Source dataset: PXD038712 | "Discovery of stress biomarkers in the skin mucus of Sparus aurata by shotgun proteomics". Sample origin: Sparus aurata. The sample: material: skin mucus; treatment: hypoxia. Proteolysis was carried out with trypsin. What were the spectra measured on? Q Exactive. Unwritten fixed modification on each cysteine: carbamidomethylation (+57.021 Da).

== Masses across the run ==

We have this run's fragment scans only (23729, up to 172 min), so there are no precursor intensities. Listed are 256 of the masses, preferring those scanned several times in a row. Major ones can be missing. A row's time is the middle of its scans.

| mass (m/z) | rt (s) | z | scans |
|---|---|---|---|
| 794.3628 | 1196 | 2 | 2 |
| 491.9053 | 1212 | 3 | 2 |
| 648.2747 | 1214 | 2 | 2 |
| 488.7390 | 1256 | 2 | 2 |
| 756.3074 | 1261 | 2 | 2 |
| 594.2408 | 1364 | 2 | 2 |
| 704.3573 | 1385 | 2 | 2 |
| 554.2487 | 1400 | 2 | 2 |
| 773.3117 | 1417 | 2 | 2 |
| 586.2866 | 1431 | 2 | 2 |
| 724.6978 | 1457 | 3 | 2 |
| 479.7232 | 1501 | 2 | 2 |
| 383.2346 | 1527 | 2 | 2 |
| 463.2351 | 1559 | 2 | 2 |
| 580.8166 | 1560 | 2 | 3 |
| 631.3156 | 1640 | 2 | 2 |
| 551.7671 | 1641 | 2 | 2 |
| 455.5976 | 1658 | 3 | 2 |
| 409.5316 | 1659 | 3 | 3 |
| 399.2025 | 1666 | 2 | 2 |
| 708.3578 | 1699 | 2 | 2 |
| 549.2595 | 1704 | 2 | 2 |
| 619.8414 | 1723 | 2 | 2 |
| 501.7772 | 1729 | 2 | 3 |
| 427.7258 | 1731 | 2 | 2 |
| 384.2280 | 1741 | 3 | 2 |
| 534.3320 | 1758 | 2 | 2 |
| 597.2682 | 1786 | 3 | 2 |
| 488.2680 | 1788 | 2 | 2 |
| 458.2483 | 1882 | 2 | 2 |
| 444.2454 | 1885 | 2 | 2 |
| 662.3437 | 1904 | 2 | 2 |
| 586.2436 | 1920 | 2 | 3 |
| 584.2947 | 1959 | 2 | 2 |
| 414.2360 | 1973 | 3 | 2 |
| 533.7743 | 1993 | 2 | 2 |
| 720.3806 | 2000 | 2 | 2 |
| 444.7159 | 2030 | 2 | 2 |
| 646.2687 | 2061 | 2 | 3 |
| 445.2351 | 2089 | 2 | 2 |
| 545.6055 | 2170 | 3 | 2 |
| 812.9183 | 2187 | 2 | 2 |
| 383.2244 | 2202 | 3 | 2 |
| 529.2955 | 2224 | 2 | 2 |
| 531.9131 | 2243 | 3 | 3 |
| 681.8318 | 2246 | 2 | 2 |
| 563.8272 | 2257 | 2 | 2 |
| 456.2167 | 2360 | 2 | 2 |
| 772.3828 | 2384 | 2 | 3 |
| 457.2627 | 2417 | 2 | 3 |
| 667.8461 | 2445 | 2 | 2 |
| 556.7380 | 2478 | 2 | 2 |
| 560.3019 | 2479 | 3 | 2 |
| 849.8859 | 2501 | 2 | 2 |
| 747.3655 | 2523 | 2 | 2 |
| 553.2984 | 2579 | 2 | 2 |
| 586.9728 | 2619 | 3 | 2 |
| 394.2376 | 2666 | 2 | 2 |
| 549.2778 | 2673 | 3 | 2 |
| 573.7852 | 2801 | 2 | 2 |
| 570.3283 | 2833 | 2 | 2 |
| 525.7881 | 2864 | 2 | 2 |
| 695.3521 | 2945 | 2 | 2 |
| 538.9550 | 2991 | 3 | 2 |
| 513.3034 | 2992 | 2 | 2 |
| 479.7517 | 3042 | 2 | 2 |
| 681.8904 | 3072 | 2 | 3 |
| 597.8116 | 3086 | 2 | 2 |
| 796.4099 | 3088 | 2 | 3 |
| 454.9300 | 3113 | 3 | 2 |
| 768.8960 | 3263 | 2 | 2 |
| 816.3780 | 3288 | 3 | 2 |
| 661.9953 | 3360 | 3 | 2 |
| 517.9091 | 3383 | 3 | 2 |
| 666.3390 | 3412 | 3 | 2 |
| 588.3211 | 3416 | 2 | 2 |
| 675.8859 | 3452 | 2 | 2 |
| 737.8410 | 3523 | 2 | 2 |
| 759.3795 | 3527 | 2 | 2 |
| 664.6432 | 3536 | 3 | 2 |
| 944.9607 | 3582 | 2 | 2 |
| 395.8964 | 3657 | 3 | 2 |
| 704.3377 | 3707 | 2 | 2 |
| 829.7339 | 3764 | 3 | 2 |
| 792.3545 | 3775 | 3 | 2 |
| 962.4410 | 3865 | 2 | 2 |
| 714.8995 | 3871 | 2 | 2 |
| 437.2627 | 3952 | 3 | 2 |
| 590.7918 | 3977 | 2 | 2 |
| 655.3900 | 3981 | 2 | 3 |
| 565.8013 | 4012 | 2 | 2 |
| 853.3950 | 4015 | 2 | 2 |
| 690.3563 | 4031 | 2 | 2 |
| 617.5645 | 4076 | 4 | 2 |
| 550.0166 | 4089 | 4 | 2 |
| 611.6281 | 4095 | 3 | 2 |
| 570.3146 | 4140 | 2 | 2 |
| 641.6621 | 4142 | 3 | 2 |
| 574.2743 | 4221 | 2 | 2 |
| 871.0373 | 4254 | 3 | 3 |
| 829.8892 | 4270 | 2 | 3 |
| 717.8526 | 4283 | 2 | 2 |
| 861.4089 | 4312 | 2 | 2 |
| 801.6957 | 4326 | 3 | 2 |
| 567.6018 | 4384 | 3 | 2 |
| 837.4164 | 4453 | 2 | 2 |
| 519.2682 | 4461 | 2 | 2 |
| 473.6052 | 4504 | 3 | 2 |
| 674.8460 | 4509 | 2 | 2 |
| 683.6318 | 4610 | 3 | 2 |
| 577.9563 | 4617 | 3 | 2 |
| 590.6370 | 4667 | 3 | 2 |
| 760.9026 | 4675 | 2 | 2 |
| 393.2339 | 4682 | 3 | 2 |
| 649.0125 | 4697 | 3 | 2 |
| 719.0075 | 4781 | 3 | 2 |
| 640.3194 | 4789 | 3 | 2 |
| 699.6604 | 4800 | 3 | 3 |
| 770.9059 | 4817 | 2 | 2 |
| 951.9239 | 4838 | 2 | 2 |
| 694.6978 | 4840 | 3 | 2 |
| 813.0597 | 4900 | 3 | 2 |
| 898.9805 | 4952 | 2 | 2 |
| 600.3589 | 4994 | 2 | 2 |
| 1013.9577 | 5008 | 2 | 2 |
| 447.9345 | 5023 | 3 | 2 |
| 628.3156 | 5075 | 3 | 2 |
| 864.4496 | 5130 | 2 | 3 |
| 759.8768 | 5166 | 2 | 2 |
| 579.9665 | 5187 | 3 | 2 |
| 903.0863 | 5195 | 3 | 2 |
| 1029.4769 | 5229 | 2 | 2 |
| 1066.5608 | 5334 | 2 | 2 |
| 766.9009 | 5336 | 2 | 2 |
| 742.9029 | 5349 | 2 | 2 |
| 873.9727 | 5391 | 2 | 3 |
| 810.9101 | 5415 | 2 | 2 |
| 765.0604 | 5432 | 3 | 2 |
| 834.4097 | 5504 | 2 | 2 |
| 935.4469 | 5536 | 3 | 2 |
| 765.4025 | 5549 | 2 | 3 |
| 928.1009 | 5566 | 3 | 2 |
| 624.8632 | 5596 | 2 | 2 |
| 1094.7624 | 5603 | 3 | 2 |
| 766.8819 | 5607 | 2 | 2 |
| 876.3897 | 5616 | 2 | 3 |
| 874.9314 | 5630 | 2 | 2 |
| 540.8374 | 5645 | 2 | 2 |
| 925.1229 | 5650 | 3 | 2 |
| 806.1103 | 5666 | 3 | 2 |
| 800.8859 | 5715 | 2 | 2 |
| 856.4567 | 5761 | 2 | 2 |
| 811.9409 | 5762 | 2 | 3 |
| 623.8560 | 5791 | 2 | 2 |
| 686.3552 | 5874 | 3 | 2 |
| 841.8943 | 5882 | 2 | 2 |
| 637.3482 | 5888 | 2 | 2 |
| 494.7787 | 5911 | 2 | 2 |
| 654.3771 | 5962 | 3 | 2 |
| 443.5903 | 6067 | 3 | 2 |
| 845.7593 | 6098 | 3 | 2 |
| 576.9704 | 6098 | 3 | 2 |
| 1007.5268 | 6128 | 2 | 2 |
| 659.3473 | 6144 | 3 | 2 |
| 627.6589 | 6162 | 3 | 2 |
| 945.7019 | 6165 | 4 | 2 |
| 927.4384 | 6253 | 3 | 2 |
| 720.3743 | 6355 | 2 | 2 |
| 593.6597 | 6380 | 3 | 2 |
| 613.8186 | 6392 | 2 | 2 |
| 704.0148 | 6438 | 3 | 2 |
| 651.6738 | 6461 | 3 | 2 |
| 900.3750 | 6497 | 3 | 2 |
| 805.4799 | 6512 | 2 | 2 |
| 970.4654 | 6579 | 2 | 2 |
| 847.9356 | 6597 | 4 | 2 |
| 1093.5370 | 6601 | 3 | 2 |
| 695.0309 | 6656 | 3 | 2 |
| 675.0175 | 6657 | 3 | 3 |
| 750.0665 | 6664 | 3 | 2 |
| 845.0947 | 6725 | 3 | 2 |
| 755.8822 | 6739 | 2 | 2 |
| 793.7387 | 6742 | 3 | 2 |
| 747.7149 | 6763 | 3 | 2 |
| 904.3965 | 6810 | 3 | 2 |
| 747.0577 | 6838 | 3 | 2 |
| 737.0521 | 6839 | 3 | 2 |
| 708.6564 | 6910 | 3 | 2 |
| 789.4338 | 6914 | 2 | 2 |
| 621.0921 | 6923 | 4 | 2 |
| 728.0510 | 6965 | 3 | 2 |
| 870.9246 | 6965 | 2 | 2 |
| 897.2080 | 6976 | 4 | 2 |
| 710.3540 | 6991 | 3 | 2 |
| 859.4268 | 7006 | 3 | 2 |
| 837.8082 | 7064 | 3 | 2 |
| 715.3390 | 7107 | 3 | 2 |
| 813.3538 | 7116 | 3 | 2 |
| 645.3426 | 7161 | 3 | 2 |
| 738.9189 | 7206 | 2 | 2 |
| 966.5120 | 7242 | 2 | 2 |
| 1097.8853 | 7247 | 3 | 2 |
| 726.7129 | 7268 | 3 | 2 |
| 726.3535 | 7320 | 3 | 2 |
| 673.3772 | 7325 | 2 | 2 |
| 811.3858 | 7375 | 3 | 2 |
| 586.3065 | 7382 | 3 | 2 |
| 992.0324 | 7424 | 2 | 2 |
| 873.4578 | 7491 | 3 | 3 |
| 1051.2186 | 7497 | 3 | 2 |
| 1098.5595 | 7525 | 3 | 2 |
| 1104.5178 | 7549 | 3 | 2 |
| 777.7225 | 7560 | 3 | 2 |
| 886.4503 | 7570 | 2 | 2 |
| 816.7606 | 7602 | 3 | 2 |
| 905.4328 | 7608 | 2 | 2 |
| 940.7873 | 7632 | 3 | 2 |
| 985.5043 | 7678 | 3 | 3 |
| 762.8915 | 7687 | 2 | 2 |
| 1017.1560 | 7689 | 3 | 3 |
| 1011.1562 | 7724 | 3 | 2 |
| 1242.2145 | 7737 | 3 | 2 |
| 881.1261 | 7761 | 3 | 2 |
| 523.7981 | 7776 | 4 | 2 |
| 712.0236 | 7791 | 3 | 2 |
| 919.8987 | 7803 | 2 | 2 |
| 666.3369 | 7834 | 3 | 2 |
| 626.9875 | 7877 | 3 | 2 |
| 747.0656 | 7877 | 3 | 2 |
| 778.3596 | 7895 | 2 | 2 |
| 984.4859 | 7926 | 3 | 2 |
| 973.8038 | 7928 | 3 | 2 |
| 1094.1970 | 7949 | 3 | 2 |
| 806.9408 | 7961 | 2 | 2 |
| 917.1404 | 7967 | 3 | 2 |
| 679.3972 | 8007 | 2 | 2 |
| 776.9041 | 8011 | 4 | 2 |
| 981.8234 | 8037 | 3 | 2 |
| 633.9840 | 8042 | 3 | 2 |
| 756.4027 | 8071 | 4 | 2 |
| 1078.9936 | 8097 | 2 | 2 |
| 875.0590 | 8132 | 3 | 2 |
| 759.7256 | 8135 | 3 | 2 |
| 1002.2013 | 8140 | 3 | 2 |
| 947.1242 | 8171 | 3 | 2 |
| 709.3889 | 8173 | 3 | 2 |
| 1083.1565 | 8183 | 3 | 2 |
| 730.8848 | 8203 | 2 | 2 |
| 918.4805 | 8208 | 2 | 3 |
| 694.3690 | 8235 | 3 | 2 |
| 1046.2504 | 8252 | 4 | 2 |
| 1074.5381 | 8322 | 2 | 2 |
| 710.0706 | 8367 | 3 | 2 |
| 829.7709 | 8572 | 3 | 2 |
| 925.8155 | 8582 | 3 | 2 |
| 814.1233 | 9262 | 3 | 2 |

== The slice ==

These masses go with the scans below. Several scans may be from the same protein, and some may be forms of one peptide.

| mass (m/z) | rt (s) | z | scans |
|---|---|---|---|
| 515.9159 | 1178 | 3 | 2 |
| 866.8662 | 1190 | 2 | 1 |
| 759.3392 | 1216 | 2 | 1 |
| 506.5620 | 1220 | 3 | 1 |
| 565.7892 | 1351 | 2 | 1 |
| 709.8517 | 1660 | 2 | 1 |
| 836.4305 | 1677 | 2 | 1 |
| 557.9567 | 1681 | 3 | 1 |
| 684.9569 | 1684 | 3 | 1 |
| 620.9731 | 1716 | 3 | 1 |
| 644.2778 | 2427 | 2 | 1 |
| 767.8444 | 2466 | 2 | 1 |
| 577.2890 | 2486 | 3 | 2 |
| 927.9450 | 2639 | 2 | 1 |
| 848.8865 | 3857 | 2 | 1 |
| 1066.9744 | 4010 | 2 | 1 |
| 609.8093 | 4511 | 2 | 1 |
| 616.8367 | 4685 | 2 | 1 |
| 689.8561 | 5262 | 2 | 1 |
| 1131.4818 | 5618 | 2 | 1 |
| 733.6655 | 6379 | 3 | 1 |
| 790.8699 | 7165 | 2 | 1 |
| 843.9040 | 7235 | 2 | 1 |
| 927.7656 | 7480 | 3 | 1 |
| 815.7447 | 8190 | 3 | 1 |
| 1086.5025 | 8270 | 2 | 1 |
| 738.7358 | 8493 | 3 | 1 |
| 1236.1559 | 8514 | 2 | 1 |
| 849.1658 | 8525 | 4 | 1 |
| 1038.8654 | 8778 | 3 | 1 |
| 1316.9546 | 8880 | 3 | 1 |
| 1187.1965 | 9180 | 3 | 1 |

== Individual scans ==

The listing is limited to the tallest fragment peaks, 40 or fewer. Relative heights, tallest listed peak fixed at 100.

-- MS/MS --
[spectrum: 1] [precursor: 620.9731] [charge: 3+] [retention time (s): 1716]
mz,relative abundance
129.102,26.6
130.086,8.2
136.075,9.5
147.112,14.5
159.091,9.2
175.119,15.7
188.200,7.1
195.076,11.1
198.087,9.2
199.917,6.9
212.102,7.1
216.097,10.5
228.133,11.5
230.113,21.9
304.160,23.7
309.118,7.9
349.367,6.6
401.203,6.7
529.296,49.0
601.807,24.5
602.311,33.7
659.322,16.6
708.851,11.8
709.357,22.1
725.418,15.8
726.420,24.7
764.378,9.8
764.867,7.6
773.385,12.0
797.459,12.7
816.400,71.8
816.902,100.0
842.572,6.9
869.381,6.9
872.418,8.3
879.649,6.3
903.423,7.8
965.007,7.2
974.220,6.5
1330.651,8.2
Shortlist:
1. TQSQVDGERQSVLEER (probable, 90%)
Protein: Spectrin beta chain (SPTBN2, A0A671YL46)
Fragment annotation: y1 at 175.119 | b2-H2O at 212.102 | b2 at 230.113 | y2 at 304.160 | y10²⁺ at 601.807 | y10²⁺+i at 602.311 | y11²⁺ at 659.322 | y12²⁺ at 708.851 | y13-NH3²⁺ at 764.378 | y14²⁺ at 816.400 | y14²⁺+i at 816.902

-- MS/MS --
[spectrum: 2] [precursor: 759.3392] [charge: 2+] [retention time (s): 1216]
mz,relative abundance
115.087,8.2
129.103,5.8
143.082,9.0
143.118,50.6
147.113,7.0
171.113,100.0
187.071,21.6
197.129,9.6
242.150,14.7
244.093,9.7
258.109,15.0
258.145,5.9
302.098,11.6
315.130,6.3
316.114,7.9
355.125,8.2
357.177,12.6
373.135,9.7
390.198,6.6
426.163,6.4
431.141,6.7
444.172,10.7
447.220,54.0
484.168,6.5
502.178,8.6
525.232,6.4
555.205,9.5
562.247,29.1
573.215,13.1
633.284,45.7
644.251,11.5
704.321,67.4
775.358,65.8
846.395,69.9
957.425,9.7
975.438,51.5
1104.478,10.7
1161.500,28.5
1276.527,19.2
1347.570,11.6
Shortlist:
1. VAADGEEAAAADGNEK (confident, 99%)
Protein: H/ACA ribonucleoprotein complex subunit 2 (NHP2, A0A671TMP1)
Fragment annotation: int. AA-CO at 115.087 | y1-H2O at 129.103 | int. AA at 143.082 | a2 at 143.118 | y1 at 147.113 | b2 at 171.113 | int. AD at 187.071 | b3 at 242.150 | int. NE at 244.093 | int. AAD at 258.109 | y2-H2O at 258.145 | int. DGE at 302.098 | int. AADG at 315.130 | int. GEE at 316.114 | b4 at 357.177 | int. ADGE at 373.135 | y3 at 390.198 | int. DGEE at 431.141 | y4 at 447.220 | b6-H2O at 525.232 | y5 at 562.247 | y6 at 633.284 | y7 at 704.321 | y8 at 775.358 | y9 at 846.395 | y10-H2O at 957.425 | y10 at 975.438 | y11 at 1104.478 | y12 at 1161.500 | y13 at 1276.527 | y14 at 1347.570

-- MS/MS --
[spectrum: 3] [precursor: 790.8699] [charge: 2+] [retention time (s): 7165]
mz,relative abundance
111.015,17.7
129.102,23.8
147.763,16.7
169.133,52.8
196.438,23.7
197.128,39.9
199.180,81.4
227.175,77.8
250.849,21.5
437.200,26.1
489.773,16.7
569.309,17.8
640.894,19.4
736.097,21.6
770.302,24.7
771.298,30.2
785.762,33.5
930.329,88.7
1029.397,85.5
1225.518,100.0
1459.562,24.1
Shortlist:
1. LLEPVVCMSDMMR (confident, 99%)
Protein: vesicle-fusing ATPase (VPS4B, A0A671YY05)
Fragment annotation: int. PV-CO at 169.133 | int. PV at 197.128 | a2 at 199.180 | b2 at 227.175 | y3 at 437.200 | y6 at 770.302 | y7 at 930.329 | y8 at 1029.397 | y10 at 1225.518

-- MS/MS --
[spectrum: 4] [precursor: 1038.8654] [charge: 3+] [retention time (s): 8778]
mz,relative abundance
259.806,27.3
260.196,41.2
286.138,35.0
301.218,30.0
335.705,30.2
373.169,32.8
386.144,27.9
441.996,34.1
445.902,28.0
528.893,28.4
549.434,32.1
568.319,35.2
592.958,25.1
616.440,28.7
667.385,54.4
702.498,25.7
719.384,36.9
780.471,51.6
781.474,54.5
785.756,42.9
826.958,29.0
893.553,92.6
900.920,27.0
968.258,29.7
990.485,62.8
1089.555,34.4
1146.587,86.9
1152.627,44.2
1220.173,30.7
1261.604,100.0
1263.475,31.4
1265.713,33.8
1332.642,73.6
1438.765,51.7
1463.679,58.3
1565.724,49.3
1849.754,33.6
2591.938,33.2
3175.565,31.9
Shortlist:
1. TRPNVVLLGDSLGDLTMADGVQDMENILK (confident, 99%)
Protein: 5'-nucleotidase (NT5C3B, A0A671XPD1)
Fragment annotation: y2 at 260.196 | int. LGD at 286.138 | int. LGDS at 373.169 | b5 at 568.319 | b6 at 667.385 | b14²⁺ at 719.384 | b7 at 780.471 | b8 at 893.553 | y8 at 990.485 | y9 at 1089.555 | y10 at 1146.587 | b11 at 1152.627 | y11 at 1261.604 | b12 at 1265.713 | y12 at 1332.642 | y13 at 1463.679

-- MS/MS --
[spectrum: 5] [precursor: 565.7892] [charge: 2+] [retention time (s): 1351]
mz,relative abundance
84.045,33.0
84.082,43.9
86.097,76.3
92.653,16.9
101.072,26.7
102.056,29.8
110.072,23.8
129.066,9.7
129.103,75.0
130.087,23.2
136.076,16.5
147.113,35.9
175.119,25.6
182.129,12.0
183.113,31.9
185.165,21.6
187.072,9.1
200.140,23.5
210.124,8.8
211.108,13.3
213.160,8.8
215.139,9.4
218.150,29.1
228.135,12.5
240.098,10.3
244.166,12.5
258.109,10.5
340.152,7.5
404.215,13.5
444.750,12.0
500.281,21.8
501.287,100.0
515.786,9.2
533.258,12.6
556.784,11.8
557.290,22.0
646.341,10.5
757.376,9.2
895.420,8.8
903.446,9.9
Shortlist:
1. QVEQLEGEAK (confident, 99%)
Protein: Golgin A3 (GOLGA3, A0A671TGZ9)
Fragment annotation: imm. E-H2O at 84.045 | imm. K-NH3 at 84.082 | imm. L/I at 86.097 | a1 at 101.072 | imm. E at 102.056 | y1-H2O at 129.103 | y1-NH3 at 130.087 | y1 at 147.113 | a2 at 200.140 | b2-H2O at 210.124 | b2-NH3 at 211.108 | y2 at 218.150 | b2 at 228.135 | int. GEA-H2O at 240.098 | int. GEA at 258.109 | b3-NH3 at 340.152 | y4 at 404.215 | y5 at 533.258 | precursor-H2O²⁺ at 556.784 | y6 at 646.341 | y7-NH3 at 757.376 | b8-H2O at 895.420 | y8 at 903.446

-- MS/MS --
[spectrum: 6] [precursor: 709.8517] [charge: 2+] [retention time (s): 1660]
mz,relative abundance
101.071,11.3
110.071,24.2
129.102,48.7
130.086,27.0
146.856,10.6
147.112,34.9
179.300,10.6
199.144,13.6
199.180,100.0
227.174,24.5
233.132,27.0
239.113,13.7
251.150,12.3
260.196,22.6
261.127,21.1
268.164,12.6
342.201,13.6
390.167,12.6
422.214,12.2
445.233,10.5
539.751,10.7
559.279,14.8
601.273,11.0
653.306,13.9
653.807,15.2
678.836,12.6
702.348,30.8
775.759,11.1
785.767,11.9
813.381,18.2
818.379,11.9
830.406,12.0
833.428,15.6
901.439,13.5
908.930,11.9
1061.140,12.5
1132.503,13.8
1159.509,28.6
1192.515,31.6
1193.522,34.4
Shortlist:
1. LIDDECREQLK (confident, 99%)
Protein: 5'-nucleotidase (NT5C3B, A0A671XPD1)
Fragment annotation: imm. Q at 101.071 | y1-H2O at 129.102 | y1-NH3 at 130.086 | y1 at 147.112 | a2 at 199.180 | b2 at 227.174 | y2 at 260.196 | b3 at 342.201 | y10²⁺ at 653.306 | y10²⁺+i at 653.807 | y6 at 833.428 | b9 at 1159.509 | y9 at 1192.515 | y9+i at 1193.522

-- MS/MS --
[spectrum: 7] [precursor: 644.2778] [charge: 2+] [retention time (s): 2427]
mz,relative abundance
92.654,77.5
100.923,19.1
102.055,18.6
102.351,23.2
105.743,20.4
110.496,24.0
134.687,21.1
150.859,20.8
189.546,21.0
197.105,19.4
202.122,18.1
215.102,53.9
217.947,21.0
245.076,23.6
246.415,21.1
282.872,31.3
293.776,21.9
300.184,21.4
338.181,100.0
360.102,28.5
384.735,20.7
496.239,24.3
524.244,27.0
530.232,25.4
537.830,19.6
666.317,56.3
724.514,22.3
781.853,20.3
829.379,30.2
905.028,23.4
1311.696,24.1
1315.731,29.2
Shortlist:
1. VDEDYAAADYR (confident, 99%)
Protein: Cytokine receptor-like factor 3 (LOC115575493, A0A671X5X8)
Fragment annotation: imm. E at 102.055 | b2 at 215.102 | y2 at 338.181 | int. DED at 360.102 | y4 at 524.244 | y6 at 666.317 | y7 at 829.379

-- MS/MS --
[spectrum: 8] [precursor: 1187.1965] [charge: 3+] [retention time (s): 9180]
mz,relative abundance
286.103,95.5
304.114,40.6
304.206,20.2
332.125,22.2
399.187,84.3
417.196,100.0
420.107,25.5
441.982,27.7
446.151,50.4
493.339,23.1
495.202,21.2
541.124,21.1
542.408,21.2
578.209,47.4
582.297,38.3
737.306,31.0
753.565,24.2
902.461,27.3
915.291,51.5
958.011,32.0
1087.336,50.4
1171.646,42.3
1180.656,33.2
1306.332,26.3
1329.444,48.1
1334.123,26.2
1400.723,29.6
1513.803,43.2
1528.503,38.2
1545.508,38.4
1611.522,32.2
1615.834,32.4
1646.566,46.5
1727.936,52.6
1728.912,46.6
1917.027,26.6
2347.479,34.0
Shortlist:
1. DSTLIMQLLRDNLTLWTSENQGDEGETGDGDN and a sodium ion in place of a proton (+21.982 Da), position not fixed by the fragments (possible, 40%)
Protein: Tyrosine 3-monooxygenase/tryptophan 5-monooxygenase activation protein beta (YWHAB, A0A671UQC4), if the peptide is right
Fragment annotation: b3-H2O at 286.103 | b3 at 304.114 | b4-H2O at 399.187 | b4 at 417.196 | y6 at 578.209 | b8 at 902.461 | y11 at 1087.336 | b10 at 1171.646 | y13 at 1329.444 | b23²⁺ at 1334.123 | b12 at 1400.723 | b13 at 1513.803 | y15-NH3 at 1528.503 | y15 at 1545.508 | y16 at 1646.566 | b15 at 1727.936

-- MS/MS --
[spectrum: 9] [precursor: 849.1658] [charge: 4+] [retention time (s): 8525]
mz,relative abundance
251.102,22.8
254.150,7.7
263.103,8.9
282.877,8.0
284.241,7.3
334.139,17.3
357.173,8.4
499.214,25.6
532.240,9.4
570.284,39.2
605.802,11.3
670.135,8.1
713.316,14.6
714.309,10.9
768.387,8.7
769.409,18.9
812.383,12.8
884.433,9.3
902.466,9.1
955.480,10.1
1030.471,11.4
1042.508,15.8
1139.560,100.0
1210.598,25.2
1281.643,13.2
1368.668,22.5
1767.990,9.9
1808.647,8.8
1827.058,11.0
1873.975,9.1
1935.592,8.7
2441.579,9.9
Shortlist:
1. SYIEGYVPSQADVAVFDAISAAPSADLCHALR (probable, 90%)
Protein: Elongation factor 1-beta (EEF1B2, A0A671YXD7)
Fragment annotation: b2 at 251.102 | int. FD at 263.103 | int. FDA at 334.139 | int. PSQAD at 499.214 | b5-H2O at 532.240 | y10²⁺ at 570.284 | y11²⁺ at 605.802 | b6 at 713.316 | y15-NH3²⁺ at 768.387 | y6 at 769.409 | b7 at 812.383 | y7 at 884.433 | y8 at 955.480 | y9 at 1042.508 | y10 at 1139.560 | y11 at 1210.598 | y12 at 1281.643 | y13 at 1368.668

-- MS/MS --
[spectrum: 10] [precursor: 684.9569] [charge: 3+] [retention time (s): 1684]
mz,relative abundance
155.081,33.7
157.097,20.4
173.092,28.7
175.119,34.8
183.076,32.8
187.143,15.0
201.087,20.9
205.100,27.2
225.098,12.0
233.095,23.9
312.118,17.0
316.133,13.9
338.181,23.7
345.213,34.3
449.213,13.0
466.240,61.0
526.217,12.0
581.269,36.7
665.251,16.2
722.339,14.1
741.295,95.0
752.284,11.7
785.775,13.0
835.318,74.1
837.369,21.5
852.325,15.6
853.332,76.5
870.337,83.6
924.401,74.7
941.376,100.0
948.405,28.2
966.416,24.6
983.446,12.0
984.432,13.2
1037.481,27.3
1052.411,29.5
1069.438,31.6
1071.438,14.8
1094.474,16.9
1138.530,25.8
Shortlist:
1. EAEESHSTLQAECDQYR (confident, 99%)
Protein: Ribosome binding protein 1a (RRBP1, A0A671YV38)
Fragment annotation: a2 at 173.092 | y1 at 175.119 | b2-H2O at 183.076 | b2 at 201.087 | int. SH at 225.098 | b3-H2O at 312.118 | y2 at 338.181 | y3-NH3 at 449.213 | y3 at 466.240 | y8-H2O²⁺ at 526.217 | y4 at 581.269 | b6-H2O at 665.251 | y5 at 741.295 | b7-H2O at 752.284 | y6-H2O at 852.325 | b8-H2O at 853.332 | y6 at 870.337 | y7 at 941.376 | b9-H2O at 966.416 | b9 at 984.432 | y8-NH3 at 1052.411 | y8 at 1069.438 | b10-H2O at 1094.474
Probable second peptide in the scan: TMTLSDSTNTGSR (2+), giving b2 at 233.095 | y7 at 722.339 | b8 at 837.369 | y9 at 924.401 | y10 at 1037.481 | y11 at 1138.530

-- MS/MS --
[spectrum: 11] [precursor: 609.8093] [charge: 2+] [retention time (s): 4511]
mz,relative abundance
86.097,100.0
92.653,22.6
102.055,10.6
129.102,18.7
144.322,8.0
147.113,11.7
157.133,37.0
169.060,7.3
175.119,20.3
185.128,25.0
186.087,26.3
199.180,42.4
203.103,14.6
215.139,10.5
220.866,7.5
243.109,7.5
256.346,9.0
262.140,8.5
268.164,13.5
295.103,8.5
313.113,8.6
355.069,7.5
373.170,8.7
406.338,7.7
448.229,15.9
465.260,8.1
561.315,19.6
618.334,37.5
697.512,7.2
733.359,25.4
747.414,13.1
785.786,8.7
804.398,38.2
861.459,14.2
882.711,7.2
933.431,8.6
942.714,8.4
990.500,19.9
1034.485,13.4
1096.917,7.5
Shortlist:
1. ALTEADGLSWR (confident, 99%)
Protein: Translocase of outer mitochondrial membrane 34 (tomm34, A0A671URR4)
Fragment annotation: imm. L/I at 86.097 | imm. E at 102.055 | a2 at 157.133 | y1 at 175.119 | b2 at 185.128 | int. LT at 215.139 | b3-H2O at 268.164 | int. DGLS at 373.170 | y3 at 448.229 | y4 at 561.315 | y5 at 618.334 | y6 at 733.359 | y7 at 804.398 | y8 at 933.431 | y9 at 1034.485

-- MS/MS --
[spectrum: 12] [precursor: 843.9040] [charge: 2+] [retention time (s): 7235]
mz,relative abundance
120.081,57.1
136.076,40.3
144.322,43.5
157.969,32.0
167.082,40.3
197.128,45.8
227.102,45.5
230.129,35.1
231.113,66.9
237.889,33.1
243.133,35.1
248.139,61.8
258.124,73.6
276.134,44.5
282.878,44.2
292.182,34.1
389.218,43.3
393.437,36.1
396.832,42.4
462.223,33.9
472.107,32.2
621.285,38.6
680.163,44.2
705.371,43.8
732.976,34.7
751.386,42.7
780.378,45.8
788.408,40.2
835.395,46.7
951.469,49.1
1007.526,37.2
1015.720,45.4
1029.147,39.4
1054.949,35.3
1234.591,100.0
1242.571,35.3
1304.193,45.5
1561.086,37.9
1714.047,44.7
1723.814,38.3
Shortlist:
1. QFLGPEYM[Oxidation]GAMASLR (probable, 90%)
Protein: Serotransferrin (Tf, F2YLA1)
Fragment annotation: imm. F at 120.081 | imm. Y at 136.076 | a2 at 248.139 | b2-H2O at 258.124 | b2 at 276.134 | b3 at 389.218 | y11²⁺ at 621.285 | y7 at 705.371 | y8-CH4SO at 788.408 | b7 at 835.395 | y9-CH4SO at 951.469 | y12-CH4SO at 1234.591

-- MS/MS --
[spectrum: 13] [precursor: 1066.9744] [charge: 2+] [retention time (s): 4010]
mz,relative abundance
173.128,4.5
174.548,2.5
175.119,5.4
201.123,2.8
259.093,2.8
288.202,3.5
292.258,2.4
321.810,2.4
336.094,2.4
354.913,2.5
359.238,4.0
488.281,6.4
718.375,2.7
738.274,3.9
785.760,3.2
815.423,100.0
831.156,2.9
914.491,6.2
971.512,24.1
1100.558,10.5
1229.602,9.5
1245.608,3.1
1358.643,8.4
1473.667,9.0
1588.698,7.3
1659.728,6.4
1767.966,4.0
Shortlist:
1. SIDGTADDEEEGVPTEEAIR (confident, 99%)
Protein: PDS5 cohesin associated factor B (PDS5B, A0A671XSJ4)
Fragment annotation: a2 at 173.128 | y1 at 175.119 | b2 at 201.123 | int. EE at 259.093 | y2 at 288.202 | y3 at 359.238 | y4 at 488.281 | y6 at 718.375 | y7 at 815.423 | y8 at 914.491 | y9 at 971.512 | y10 at 1100.558 | y11 at 1229.602 | y12 at 1358.643 | y13 at 1473.667 | y14 at 1588.698 | y15 at 1659.728

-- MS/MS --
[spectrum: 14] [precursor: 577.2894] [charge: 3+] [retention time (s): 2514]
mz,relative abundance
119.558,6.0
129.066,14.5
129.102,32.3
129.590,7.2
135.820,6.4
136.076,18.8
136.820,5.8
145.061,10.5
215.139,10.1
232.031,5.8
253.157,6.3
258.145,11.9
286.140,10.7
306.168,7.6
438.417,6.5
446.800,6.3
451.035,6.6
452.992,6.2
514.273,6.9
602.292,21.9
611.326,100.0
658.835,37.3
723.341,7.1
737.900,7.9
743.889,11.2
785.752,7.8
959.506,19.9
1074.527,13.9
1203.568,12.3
Shortlist:
1. QRIECADLNGQNRR (possible, 60%)
Protein: Low-density lipoprotein receptor-related protein 4 (LRP4, A0A671UUJ8), if the peptide is right
Fragment annotation: y10²⁺ at 602.292 | y12²⁺ at 723.341 | y10 at 1203.568

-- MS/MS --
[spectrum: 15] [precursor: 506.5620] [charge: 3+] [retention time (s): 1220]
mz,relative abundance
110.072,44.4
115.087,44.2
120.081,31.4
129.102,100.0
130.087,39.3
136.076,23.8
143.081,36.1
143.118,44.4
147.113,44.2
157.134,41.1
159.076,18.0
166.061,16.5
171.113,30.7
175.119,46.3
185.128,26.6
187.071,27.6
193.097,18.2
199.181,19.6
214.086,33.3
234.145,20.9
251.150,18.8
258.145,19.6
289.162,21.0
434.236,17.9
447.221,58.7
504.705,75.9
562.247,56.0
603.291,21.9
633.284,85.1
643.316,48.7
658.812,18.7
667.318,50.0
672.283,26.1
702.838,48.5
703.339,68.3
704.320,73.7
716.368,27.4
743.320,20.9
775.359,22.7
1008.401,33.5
Same neutral mass as scan 2, at another charge and at about the same time. Shared peaks include that scan's b2, y1, y4, y5, y6, y7 and y8.
Shortlist:
1. VAADGEEAAAADGNEK (confident, 99%)
Protein: H/ACA ribonucleoprotein complex subunit 2 (NHP2, A0A671TMP1)
Fragment annotation: y1-H2O at 129.102 | y1-NH3 at 130.087 | a2 at 143.118 | y1 at 147.113 | b2 at 171.113 | y2-H2O at 258.145 | y4 at 447.221 | y5 at 562.247 | y6 at 633.284 | b7 at 672.283 | y7 at 704.320 | b8 at 743.320 | y8 at 775.359

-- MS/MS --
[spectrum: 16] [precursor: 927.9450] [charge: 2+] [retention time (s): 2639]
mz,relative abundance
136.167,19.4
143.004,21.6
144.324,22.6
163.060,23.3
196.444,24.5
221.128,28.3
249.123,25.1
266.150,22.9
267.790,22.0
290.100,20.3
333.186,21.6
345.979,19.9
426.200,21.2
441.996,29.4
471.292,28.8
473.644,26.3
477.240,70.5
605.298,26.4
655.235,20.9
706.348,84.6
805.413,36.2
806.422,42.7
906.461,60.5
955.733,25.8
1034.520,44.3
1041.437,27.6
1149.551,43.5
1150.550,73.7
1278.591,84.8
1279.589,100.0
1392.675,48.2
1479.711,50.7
Shortlist:
1. FTQSLEDQTVTQGSSAR (confident, 99%)
Protein: Myosin, light chain kinase 5 (mylk5, A0A671XSJ6)
Fragment annotation: a2 at 221.128 | b2 at 249.123 | y3 at 333.186 | y5 at 477.240 | y6 at 605.298 | y8 at 805.413 | y9 at 906.461 | y10 at 1034.520 | b10 at 1149.551 | y12 at 1278.591 | y12+i at 1279.589

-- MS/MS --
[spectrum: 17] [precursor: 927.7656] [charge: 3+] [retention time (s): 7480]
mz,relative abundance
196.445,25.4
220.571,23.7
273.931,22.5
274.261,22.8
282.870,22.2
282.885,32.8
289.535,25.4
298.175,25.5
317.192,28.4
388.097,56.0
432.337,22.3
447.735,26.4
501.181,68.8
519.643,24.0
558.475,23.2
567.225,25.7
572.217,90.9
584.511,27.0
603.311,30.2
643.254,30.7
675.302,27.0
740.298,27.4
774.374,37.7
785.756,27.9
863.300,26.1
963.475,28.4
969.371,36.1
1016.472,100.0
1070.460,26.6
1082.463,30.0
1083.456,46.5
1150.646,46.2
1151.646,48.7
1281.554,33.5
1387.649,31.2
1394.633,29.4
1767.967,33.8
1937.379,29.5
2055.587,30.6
Shortlist:
1. [Gln->pyro-Glu]-QHNTFENDIQALSGQVNQVQDDAAR (probable, 90%)
Protein: Spectrin beta chain (SPTBN2, A0A671YL46)
Fragment annotation: y3 at 317.192 | y6 at 675.302 | b6 at 740.298 | y7 at 774.374 | b8 at 969.371 | y9 at 1016.472 | b9 at 1082.463 | b11 at 1281.554 | y13 at 1387.649 | b12 at 1394.633

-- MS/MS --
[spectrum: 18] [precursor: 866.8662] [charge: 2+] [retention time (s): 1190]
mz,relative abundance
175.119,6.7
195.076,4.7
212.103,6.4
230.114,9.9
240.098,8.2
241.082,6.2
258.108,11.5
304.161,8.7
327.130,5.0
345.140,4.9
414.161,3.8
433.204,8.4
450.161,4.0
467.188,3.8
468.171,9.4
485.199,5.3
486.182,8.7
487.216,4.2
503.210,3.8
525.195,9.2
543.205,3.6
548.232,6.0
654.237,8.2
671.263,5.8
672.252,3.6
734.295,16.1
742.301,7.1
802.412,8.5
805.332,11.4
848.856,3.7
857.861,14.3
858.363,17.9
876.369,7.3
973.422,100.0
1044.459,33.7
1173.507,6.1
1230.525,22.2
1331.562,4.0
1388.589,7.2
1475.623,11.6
Shortlist:
1. QESGTGEAPAAGEDEER (confident, 99%)
Protein: Density-regulated protein (DENR, A0A671UNI0)
Fragment annotation: y1 at 175.119 | a2 at 230.114 | b2-H2O at 240.098 | b2-NH3 at 241.082 | b2 at 258.108 | y2 at 304.161 | b3-H2O at 327.130 | b3 at 345.140 | y3 at 433.204 | b5-H2O at 485.199 | b5-NH3 at 486.182 | y9²⁺ at 487.216 | b5 at 503.210 | b6-NH3 at 543.205 | y4 at 548.232 | b7-H2O at 671.263 | b7-NH3 at 672.252 | y6 at 734.295 | b8-H2O at 742.301 | y7 at 805.332 | precursor-H2O²⁺ at 857.861 | precursor-H2O²⁺+i at 858.363 | y8 at 876.369 | y9 at 973.422 | y10 at 1044.459 | y11 at 1173.507 | y12 at 1230.525 | y13 at 1331.562 | y14 at 1388.589 | y15 at 1475.623

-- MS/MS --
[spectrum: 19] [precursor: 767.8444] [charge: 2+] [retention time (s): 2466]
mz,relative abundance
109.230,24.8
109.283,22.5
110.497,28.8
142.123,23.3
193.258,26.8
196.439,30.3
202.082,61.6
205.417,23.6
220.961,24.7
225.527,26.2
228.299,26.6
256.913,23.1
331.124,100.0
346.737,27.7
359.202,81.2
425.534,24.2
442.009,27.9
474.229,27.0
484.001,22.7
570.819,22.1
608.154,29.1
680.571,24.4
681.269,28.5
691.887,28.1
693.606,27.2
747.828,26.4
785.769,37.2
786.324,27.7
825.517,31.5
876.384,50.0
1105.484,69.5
Shortlist:
1. SNEVTQEICDPSR (confident, 99%)
Protein: Mitogen-activated protein kinase kinase kinase kinase (MAP4K5, A0A671X3R1)
Fragment annotation: b2 at 202.082 | b3 at 331.124 | y3 at 359.202 | y4 at 474.229 | y7 at 876.384 | y9 at 1105.484

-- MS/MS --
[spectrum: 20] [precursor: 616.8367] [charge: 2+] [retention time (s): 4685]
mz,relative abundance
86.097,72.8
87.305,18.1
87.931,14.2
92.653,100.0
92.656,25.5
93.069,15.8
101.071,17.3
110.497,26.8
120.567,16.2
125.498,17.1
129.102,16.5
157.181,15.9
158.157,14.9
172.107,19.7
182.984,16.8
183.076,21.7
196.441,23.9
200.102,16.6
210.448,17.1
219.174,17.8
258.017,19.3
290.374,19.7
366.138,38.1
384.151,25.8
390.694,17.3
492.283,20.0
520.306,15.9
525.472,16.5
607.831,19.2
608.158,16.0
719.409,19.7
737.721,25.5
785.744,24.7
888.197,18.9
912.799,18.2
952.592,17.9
Shortlist:
1. QANSLVQTLMK (probable, 90%)
Protein: Osteoclast-stimulating factor 1 (myo1eb, A0A671UE07)
Fragment annotation: imm. L/I at 86.097 | a1 at 101.071 | y1-H2O at 129.102 | a2 at 172.107 | b2-NH3 at 183.076 | b2 at 200.102 | b4-NH3 at 384.151 | y4 at 492.283 | precursor-H2O²⁺ at 607.831 | y6 at 719.409

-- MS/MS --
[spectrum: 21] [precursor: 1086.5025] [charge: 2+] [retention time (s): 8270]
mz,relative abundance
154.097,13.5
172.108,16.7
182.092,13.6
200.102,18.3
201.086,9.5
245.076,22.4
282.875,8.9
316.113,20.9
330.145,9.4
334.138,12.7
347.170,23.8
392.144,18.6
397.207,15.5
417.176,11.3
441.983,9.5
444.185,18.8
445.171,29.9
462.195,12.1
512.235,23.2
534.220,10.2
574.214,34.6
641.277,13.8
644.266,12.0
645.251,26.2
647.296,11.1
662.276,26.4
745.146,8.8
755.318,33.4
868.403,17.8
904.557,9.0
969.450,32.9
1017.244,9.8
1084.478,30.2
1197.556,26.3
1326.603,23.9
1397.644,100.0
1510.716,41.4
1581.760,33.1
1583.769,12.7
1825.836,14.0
Shortlist:
1. QAFDEAIAELDTLNEDSYK (confident, 99%)
Protein: Tyrosine 3-monooxygenase/tryptophan 5-monooxygenase activation protein beta (YWHAB, A0A671UQC4)
Fragment annotation: a2 at 172.108 | b2-H2O at 182.092 | b2 at 200.102 | int. EA at 201.086 | int. DE at 245.076 | int. DEA at 316.113 | b3-NH3 at 330.145 | int. AFD at 334.138 | b3 at 347.170 | int. FDE at 392.144 | y3 at 397.207 | b4-H2O at 444.185 | b4-NH3 at 445.171 | b4 at 462.195 | y4 at 512.235 | b5-NH3 at 574.214 | y5 at 641.277 | b6-H2O at 644.266 | b6-NH3 at 645.251 | b6 at 662.276 | y6 at 755.318 | y7 at 868.403 | y8 at 969.450 | y9 at 1084.478 | y10 at 1197.556 | y11 at 1326.603 | y12 at 1397.644 | y13 at 1510.716 | y14 at 1581.760 | y16 at 1825.836

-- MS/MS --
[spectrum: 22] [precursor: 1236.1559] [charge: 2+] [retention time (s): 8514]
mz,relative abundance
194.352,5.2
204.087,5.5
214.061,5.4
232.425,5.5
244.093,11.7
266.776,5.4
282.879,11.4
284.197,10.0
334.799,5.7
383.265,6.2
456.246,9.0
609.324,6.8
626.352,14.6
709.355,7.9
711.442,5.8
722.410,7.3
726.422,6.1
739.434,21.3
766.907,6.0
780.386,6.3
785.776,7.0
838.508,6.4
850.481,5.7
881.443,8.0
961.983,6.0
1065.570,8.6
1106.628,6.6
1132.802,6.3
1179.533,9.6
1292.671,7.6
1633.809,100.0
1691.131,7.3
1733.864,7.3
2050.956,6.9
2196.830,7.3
Shortlist:
1. IGLVDQLVPEDQVLATATQTMTK (probable, 90%)
Protein: Enoyl-CoA delta isomerase 1, mitochondrial (ECI1, A0A671XLA6)
Fragment annotation: int. DQ at 244.093 | b3 at 284.197 | b4 at 383.265 | int. LVDQ at 456.246 | b6-NH3 at 609.324 | b6 at 626.352 | y6 at 709.355 | a7 at 711.442 | b7-NH3 at 722.410 | b7 at 739.434 | y7 at 780.386 | b8 at 838.508 | y8 at 881.443 | y10 at 1065.570 | y15 at 1633.809

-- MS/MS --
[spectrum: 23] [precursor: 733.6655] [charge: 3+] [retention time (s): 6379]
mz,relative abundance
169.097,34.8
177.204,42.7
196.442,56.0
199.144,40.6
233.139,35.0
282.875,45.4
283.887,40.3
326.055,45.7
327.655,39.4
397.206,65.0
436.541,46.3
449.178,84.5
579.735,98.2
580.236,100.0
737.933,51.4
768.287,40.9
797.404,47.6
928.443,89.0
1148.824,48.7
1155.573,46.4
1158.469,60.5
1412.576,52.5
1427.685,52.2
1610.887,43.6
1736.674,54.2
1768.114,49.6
Shortlist:
1. [Acetyl]-MEHRDADFNIMLATDSYK (probable, 90%)
Protein: Nicotinamide phosphoribosyltransferase (NAMPT, A0A671Z1X5)
Fragment annotation: y3 at 397.206 | b7²⁺ at 449.178 | b9²⁺ at 579.735 | b9²⁺+i at 580.236 | y7 at 797.404 | y8 at 928.443 | y10 at 1155.573 | b9 at 1158.469

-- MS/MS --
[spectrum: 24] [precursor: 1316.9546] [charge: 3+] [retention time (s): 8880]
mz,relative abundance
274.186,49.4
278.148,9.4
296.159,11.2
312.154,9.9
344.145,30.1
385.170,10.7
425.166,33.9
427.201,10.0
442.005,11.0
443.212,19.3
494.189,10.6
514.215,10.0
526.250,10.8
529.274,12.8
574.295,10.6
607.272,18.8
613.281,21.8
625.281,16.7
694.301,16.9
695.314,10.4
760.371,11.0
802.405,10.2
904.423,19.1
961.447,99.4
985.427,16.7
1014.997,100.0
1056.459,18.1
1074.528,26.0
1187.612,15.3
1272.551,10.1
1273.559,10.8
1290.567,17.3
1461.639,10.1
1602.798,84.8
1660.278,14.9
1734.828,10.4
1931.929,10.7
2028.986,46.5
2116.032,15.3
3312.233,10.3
Shortlist:
1. DVEVTSPPDDSISCLAFSPPTMPGNFLIGGSWANDVR (probable, 90%)
Protein: Rae1 protein homolog (RAE1, A0A671TL94)
Fragment annotation: y2 at 274.186 | int. PPT-H2O at 278.148 | int. PPT at 296.159 | b3 at 344.145 | int. PPDD at 425.166 | int. PPTM at 427.201 | b4 at 443.212 | b5-H2O at 526.250 | int. PGNFL at 529.274 | y5 at 574.295 | b6-H2O at 613.281 | int. PPDDSI at 625.281 | y6 at 760.371 | y8 at 904.423 | y9 at 961.447 | y19²⁺ at 1014.997 | y10 at 1074.528 | y11 at 1187.612 | y15 at 1602.798 | y18 at 1931.929 | y19 at 2028.986 | y20 at 2116.032

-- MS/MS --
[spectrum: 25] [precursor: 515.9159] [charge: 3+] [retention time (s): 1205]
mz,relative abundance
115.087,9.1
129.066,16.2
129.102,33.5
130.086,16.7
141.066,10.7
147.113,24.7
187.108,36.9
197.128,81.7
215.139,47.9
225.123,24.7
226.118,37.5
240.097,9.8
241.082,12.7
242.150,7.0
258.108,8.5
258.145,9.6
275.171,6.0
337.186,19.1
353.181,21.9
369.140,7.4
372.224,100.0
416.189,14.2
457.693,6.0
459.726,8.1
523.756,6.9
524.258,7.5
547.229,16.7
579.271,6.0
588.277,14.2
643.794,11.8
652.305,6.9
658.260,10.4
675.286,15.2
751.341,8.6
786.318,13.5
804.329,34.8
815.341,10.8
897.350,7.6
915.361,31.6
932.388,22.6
Shortlist:
1. ELQEQMSRGDPQK (confident, 99%)
Protein: Basic leucine zipper and W2 domains 1a (BZW1, A0A671YUH8)
Fragment annotation: y1-H2O at 129.102 | y1-NH3 at 130.086 | y1 at 147.113 | a2 at 215.139 | b2-H2O at 225.123 | y2-NH3 at 258.145 | y2 at 275.171 | b3-H2O at 353.181 | y3 at 372.224 | int. SRGD at 416.189 | y8²⁺ at 459.726 | y9²⁺ at 523.756 | y9²⁺+i at 524.258 | y10-H2O²⁺ at 579.271 | y10²⁺ at 588.277 | y11-NH3²⁺ at 643.794 | y11²⁺ at 652.305

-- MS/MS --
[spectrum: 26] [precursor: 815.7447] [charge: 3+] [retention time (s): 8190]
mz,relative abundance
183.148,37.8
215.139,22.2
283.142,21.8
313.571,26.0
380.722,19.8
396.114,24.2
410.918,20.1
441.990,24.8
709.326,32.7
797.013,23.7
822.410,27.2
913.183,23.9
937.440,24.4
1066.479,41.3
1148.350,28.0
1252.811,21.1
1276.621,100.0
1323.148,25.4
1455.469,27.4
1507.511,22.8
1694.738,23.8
Shortlist:
1. AAAETLSVPSELPIEDLCSLSSR (possible, 60%)
Protein: Conserved oligomeric Golgi complex subunit 3 (COG3, A0A671TR37), if the peptide is right
Fragment annotation: y6 at 709.326 | y7 at 822.410 | y8 at 937.440 | y9 at 1066.479 | y11 at 1276.621

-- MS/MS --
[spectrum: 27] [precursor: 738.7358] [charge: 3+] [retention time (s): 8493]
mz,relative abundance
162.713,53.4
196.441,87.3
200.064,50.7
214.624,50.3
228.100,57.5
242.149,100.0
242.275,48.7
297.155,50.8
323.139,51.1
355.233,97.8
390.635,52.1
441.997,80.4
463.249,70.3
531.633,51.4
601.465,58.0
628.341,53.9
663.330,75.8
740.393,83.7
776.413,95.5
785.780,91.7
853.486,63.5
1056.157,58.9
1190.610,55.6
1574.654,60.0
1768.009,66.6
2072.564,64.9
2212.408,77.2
Shortlist:
1. IQLEQQLASINSLLEASQTK (probable, 90%)
Protein: Ribosome binding protein 1a (RRBP1, A0A671YV38)
Fragment annotation: b2 at 242.149 | b3 at 355.233 | y4 at 463.249 | y6 at 663.330 | b6 at 740.393 | y7 at 776.413

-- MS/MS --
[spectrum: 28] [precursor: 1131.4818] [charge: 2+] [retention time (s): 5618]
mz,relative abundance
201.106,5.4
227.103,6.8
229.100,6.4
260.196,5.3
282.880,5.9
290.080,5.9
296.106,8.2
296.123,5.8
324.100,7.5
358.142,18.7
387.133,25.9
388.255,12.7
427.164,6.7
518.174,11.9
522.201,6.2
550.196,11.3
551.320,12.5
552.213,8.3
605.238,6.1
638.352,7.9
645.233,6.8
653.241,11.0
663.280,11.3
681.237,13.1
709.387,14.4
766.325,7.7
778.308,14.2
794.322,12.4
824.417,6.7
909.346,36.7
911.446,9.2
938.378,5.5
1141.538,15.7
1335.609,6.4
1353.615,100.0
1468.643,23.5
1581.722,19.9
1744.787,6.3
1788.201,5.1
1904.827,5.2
Shortlist:
1. MPECYLDPDTESDASYGALK (likely, 75%)
Fragment annotation: a2 at 201.106 | int. PE at 227.103 | b2 at 229.100 | y2 at 260.196 | int. EC at 290.080 | int. CY-CO at 296.106 | int. CY at 324.100 | b3 at 358.142 | int. PEC at 387.133 | y4 at 388.255 | b4 at 518.174 | int. PECY at 550.196 | y5 at 551.320 | int. CYLD at 552.213 | y6 at 638.352 | int. PDTESD at 645.233 | a5 at 653.241 | int. PECYL at 663.280 | b5 at 681.237 | y7 at 709.387 | a6 at 766.325 | int. PECYLD at 778.308 | b6 at 794.322 | y8 at 824.417 | b7 at 909.346 | y9 at 911.446 | y11 at 1141.538 | y13-H2O at 1335.609 | y13 at 1353.615 | y14 at 1468.643 | y15 at 1581.722 | y16 at 1744.787 | y17 at 1904.827

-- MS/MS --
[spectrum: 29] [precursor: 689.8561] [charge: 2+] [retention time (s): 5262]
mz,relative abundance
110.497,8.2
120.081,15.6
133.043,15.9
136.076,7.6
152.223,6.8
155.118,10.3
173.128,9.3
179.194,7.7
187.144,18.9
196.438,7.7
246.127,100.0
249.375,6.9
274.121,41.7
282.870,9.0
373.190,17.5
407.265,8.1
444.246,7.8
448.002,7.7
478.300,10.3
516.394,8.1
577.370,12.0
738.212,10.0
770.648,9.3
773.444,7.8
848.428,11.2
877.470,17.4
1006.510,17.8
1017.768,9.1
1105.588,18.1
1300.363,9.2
Shortlist:
1. CLVEGAGDVAFIK (confident, 99%)
Protein: Serotransferrin (Tf, F2YLA1)
Fragment annotation: imm. F at 120.081 | a1 at 133.043 | a2 at 246.127 | b2 at 274.121 | b3 at 373.190 | y3 at 407.265 | y4 at 478.300 | y5 at 577.370 | y9 at 877.470 | y10 at 1006.510 | y11 at 1105.588

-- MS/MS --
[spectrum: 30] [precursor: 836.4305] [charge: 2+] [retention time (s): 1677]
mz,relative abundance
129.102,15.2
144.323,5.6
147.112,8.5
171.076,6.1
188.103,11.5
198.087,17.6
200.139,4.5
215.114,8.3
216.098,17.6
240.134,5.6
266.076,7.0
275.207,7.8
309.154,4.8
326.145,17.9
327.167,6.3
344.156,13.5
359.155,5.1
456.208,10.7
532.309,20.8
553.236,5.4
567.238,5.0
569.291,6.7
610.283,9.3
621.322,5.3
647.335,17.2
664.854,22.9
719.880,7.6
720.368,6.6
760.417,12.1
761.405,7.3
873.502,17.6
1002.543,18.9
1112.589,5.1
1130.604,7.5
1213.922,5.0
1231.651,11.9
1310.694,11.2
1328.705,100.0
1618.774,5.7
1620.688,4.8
Shortlist:
1. NTQPTQEIIDQEKK (confident, 99%)
Protein: Thymosin beta (tmsb1, A0A671W855)
Fragment annotation: y1-H2O at 129.102 | y1 at 147.112 | a2 at 188.103 | b2-H2O at 198.087 | b2 at 216.098 | y2 at 275.207 | int. TQP-H2O at 309.154 | b3-H2O at 326.145 | int. TQP at 327.167 | b3 at 344.156 | int. TQE at 359.155 | int. PTQE at 456.208 | y4 at 532.309 | int. PTQEI at 569.291 | y5 at 647.335 | y11²⁺ at 664.854 | y12-H2O²⁺ at 719.880 | y12-NH3²⁺ at 720.368 | y6 at 760.417 | y7 at 873.502 | y8 at 1002.543 | y9-H2O at 1112.589 | y9 at 1130.604 | y10 at 1231.651 | y11-H2O at 1310.694 | y11 at 1328.705

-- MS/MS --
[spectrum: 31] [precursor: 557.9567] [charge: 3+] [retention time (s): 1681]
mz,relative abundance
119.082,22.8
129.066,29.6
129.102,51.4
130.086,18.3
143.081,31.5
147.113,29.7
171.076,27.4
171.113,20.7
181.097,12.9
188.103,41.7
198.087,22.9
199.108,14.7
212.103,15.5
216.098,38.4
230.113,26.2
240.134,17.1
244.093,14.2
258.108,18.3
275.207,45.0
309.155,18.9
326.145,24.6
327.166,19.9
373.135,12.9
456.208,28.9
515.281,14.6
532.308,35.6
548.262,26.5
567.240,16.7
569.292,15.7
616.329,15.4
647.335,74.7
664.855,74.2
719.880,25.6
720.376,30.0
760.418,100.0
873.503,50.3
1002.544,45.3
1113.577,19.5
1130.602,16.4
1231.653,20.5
The same neutral mass as scan 30, at another charge and at about the same time. Shared peaks include scan 30's y4, y5, y6, y7, y8, y9, y10 and y11²⁺.
Shortlist:
1. NTQPTQEIIDQEKK (confident, 99%)
Protein: Thymosin beta (tmsb1, A0A671W855)
Fragment annotation: y1-H2O at 129.102 | y1-NH3 at 130.086 | y1 at 147.113 | int. PT-CO at 171.113 | int. PT-H2O at 181.097 | a2 at 188.103 | b2-H2O at 198.087 | int. PT at 199.108 | int. TQ-H2O at 212.103 | b2 at 216.098 | int. TQ at 230.113 | int. DQ at 244.093 | int. QE at 258.108 | y2 at 275.207 | int. TQP-H2O at 309.155 | b3-H2O at 326.145 | int. TQP at 327.166 | int. DQE at 373.135 | int. PTQE at 456.208 | y4-NH3 at 515.281 | y4 at 532.308 | int. PTQEI at 569.292 | y10²⁺ at 616.329 | y5 at 647.335 | y11²⁺ at 664.855 | y12-H2O²⁺ at 719.880 | y12-NH3²⁺ at 720.376 | y6 at 760.418 | y7 at 873.503 | y8 at 1002.544 | y9-NH3 at 1113.577 | y9 at 1130.602 | y10 at 1231.653

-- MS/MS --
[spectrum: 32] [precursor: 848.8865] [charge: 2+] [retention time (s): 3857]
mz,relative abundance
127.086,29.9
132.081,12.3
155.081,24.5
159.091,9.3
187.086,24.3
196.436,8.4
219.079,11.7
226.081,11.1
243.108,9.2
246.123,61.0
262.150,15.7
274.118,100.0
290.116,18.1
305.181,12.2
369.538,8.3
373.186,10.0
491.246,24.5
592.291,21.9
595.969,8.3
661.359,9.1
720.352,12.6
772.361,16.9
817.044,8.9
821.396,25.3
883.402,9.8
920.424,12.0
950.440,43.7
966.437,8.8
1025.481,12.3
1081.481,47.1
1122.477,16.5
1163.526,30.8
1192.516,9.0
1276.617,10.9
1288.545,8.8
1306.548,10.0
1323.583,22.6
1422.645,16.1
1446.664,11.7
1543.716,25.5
Shortlist:
1. SMAMLGNSEDNTALSR (probable, 90%)
Protein: Sorting nexin-2 (SNX1, A0A671UAB7)
Fragment annotation: b2 at 219.079 | y2 at 262.150 | b3 at 290.116 | y6 at 661.359 | y11 at 1163.526 | y12 at 1276.617
Probable second peptide in the scan: SWVNQMETQTGEASK (2+), giving b2 at 274.118 | y3 at 305.181 | b3 at 373.186 | y5 at 491.246 | y6 at 592.291 | y7 at 720.352 | y8 at 821.396 | y9 at 950.440 | y10 at 1081.481 | y12 at 1323.583 | y13 at 1422.645

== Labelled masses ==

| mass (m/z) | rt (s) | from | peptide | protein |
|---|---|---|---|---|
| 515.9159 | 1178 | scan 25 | ELQEQMSRGDPQK | BZW1 |
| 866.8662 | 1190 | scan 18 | QESGTGEAPAAGEDEER | DENR |
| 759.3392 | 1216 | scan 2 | VAADGEEAAAADGNEK | NHP2 |
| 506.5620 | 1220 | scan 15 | VAADGEEAAAADGNEK | NHP2 |
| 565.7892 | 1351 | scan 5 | QVEQLEGEAK | GOLGA3 |
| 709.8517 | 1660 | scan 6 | LIDDECREQLK | NT5C3B |
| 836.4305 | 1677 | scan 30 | NTQPTQEIIDQEKK | tmsb1 |
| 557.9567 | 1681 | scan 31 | NTQPTQEIIDQEKK | tmsb1 |
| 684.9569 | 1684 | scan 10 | EAEESHSTLQAECDQYR | RRBP1 |
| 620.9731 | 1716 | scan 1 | TQSQVDGERQSVLEER | SPTBN2 |
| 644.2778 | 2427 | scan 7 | VDEDYAAADYR | Cytokine receptor-like factor 3 (A0A671X5X8) |
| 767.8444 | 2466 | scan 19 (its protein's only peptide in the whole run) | SNEVTQEICDPSR | MAP4K5 (rests on one peptide) |
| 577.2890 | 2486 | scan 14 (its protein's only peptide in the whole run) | QRIECADLNGQNRR (uncertain) | LRP4, if the peptide is right (rests on one peptide) |
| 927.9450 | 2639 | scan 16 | FTQSLEDQTVTQGSSAR | mylk5 |
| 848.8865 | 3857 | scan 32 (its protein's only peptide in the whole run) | SMAMLGNSEDNTALSR | SNX1 (rests on one peptide) |
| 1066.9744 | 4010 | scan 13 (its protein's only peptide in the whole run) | SIDGTADDEEEGVPTEEAIR | PDS5B (rests on one peptide) |
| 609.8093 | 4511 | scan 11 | ALTEADGLSWR | tomm34 |
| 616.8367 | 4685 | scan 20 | QANSLVQTLMK | myo1eb |
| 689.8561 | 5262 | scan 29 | CLVEGAGDVAFIK | Serotransferrin (F2YLA1) |
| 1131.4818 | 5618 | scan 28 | MPECYLDPDTESDASYGALK (uncertain) | - |
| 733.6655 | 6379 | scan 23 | [Acetyl]-MEHRDADFNIMLATDSYK | NAMPT |
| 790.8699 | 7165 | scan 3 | LLEPVVCMSDMMR | VPS4B |
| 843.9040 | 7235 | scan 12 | QFLGPEYM[Oxidation]GAMASLR | Serotransferrin (F2YLA1) |
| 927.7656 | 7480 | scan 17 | [Gln->pyro-Glu]-QHNTFENDIQALSGQVNQVQDDAAR | SPTBN2 |
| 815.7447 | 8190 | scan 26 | AAAETLSVPSELPIEDLCSLSSR (uncertain) | COG3, if the peptide is right |
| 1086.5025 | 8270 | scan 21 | QAFDEAIAELDTLNEDSYK | YWHAB |
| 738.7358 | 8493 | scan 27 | IQLEQQLASINSLLEASQTK | RRBP1 |
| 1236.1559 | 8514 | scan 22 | IGLVDQLVPEDQVLATATQTMTK | ECI1 |
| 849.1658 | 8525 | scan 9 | SYIEGYVPSQADVAVFDAISAAPSADLCHALR | EEF1B2 |
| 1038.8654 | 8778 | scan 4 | TRPNVVLLGDSLGDLTMADGVQDMENILK | NT5C3B |
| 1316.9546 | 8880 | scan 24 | DVEVTSPPDDSISCLAFSPPTMPGNFLIGGSWANDVR | RAE1 |
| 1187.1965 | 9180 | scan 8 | DSTLIMQLLRDNLTLWTSENQGDEGETGDGDN with a sodium ion in place of a proton (+21.982 Da) (unlocalised) (only a guess) | YWHAB, if the peptide is right |

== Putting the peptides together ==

- Scans 1 and 17: 2 peptides of Spectrin beta chain (SPTBN2, A0A671YL46). These scans cover residues 1553-1568 and 1847-1871 of its 2377 residues.
- Scans 4 and 6: 2 peptides of 5'-nucleotidase (NT5C3B, A0A671XPD1). These scans cover residues 72-82 and 225-253 of its 296 residues.
- Scans 10 and 27: 2 peptides of Ribosome binding protein 1a (RRBP1, A0A671YV38). These scans cover residues 609-628 and 820-836 of its 1092 residues.
- Scans 12 and 29: 2 peptides of Serotransferrin (Tf, F2YLA1). These scans cover residues 530-542 and 655-669 of its 691 residues.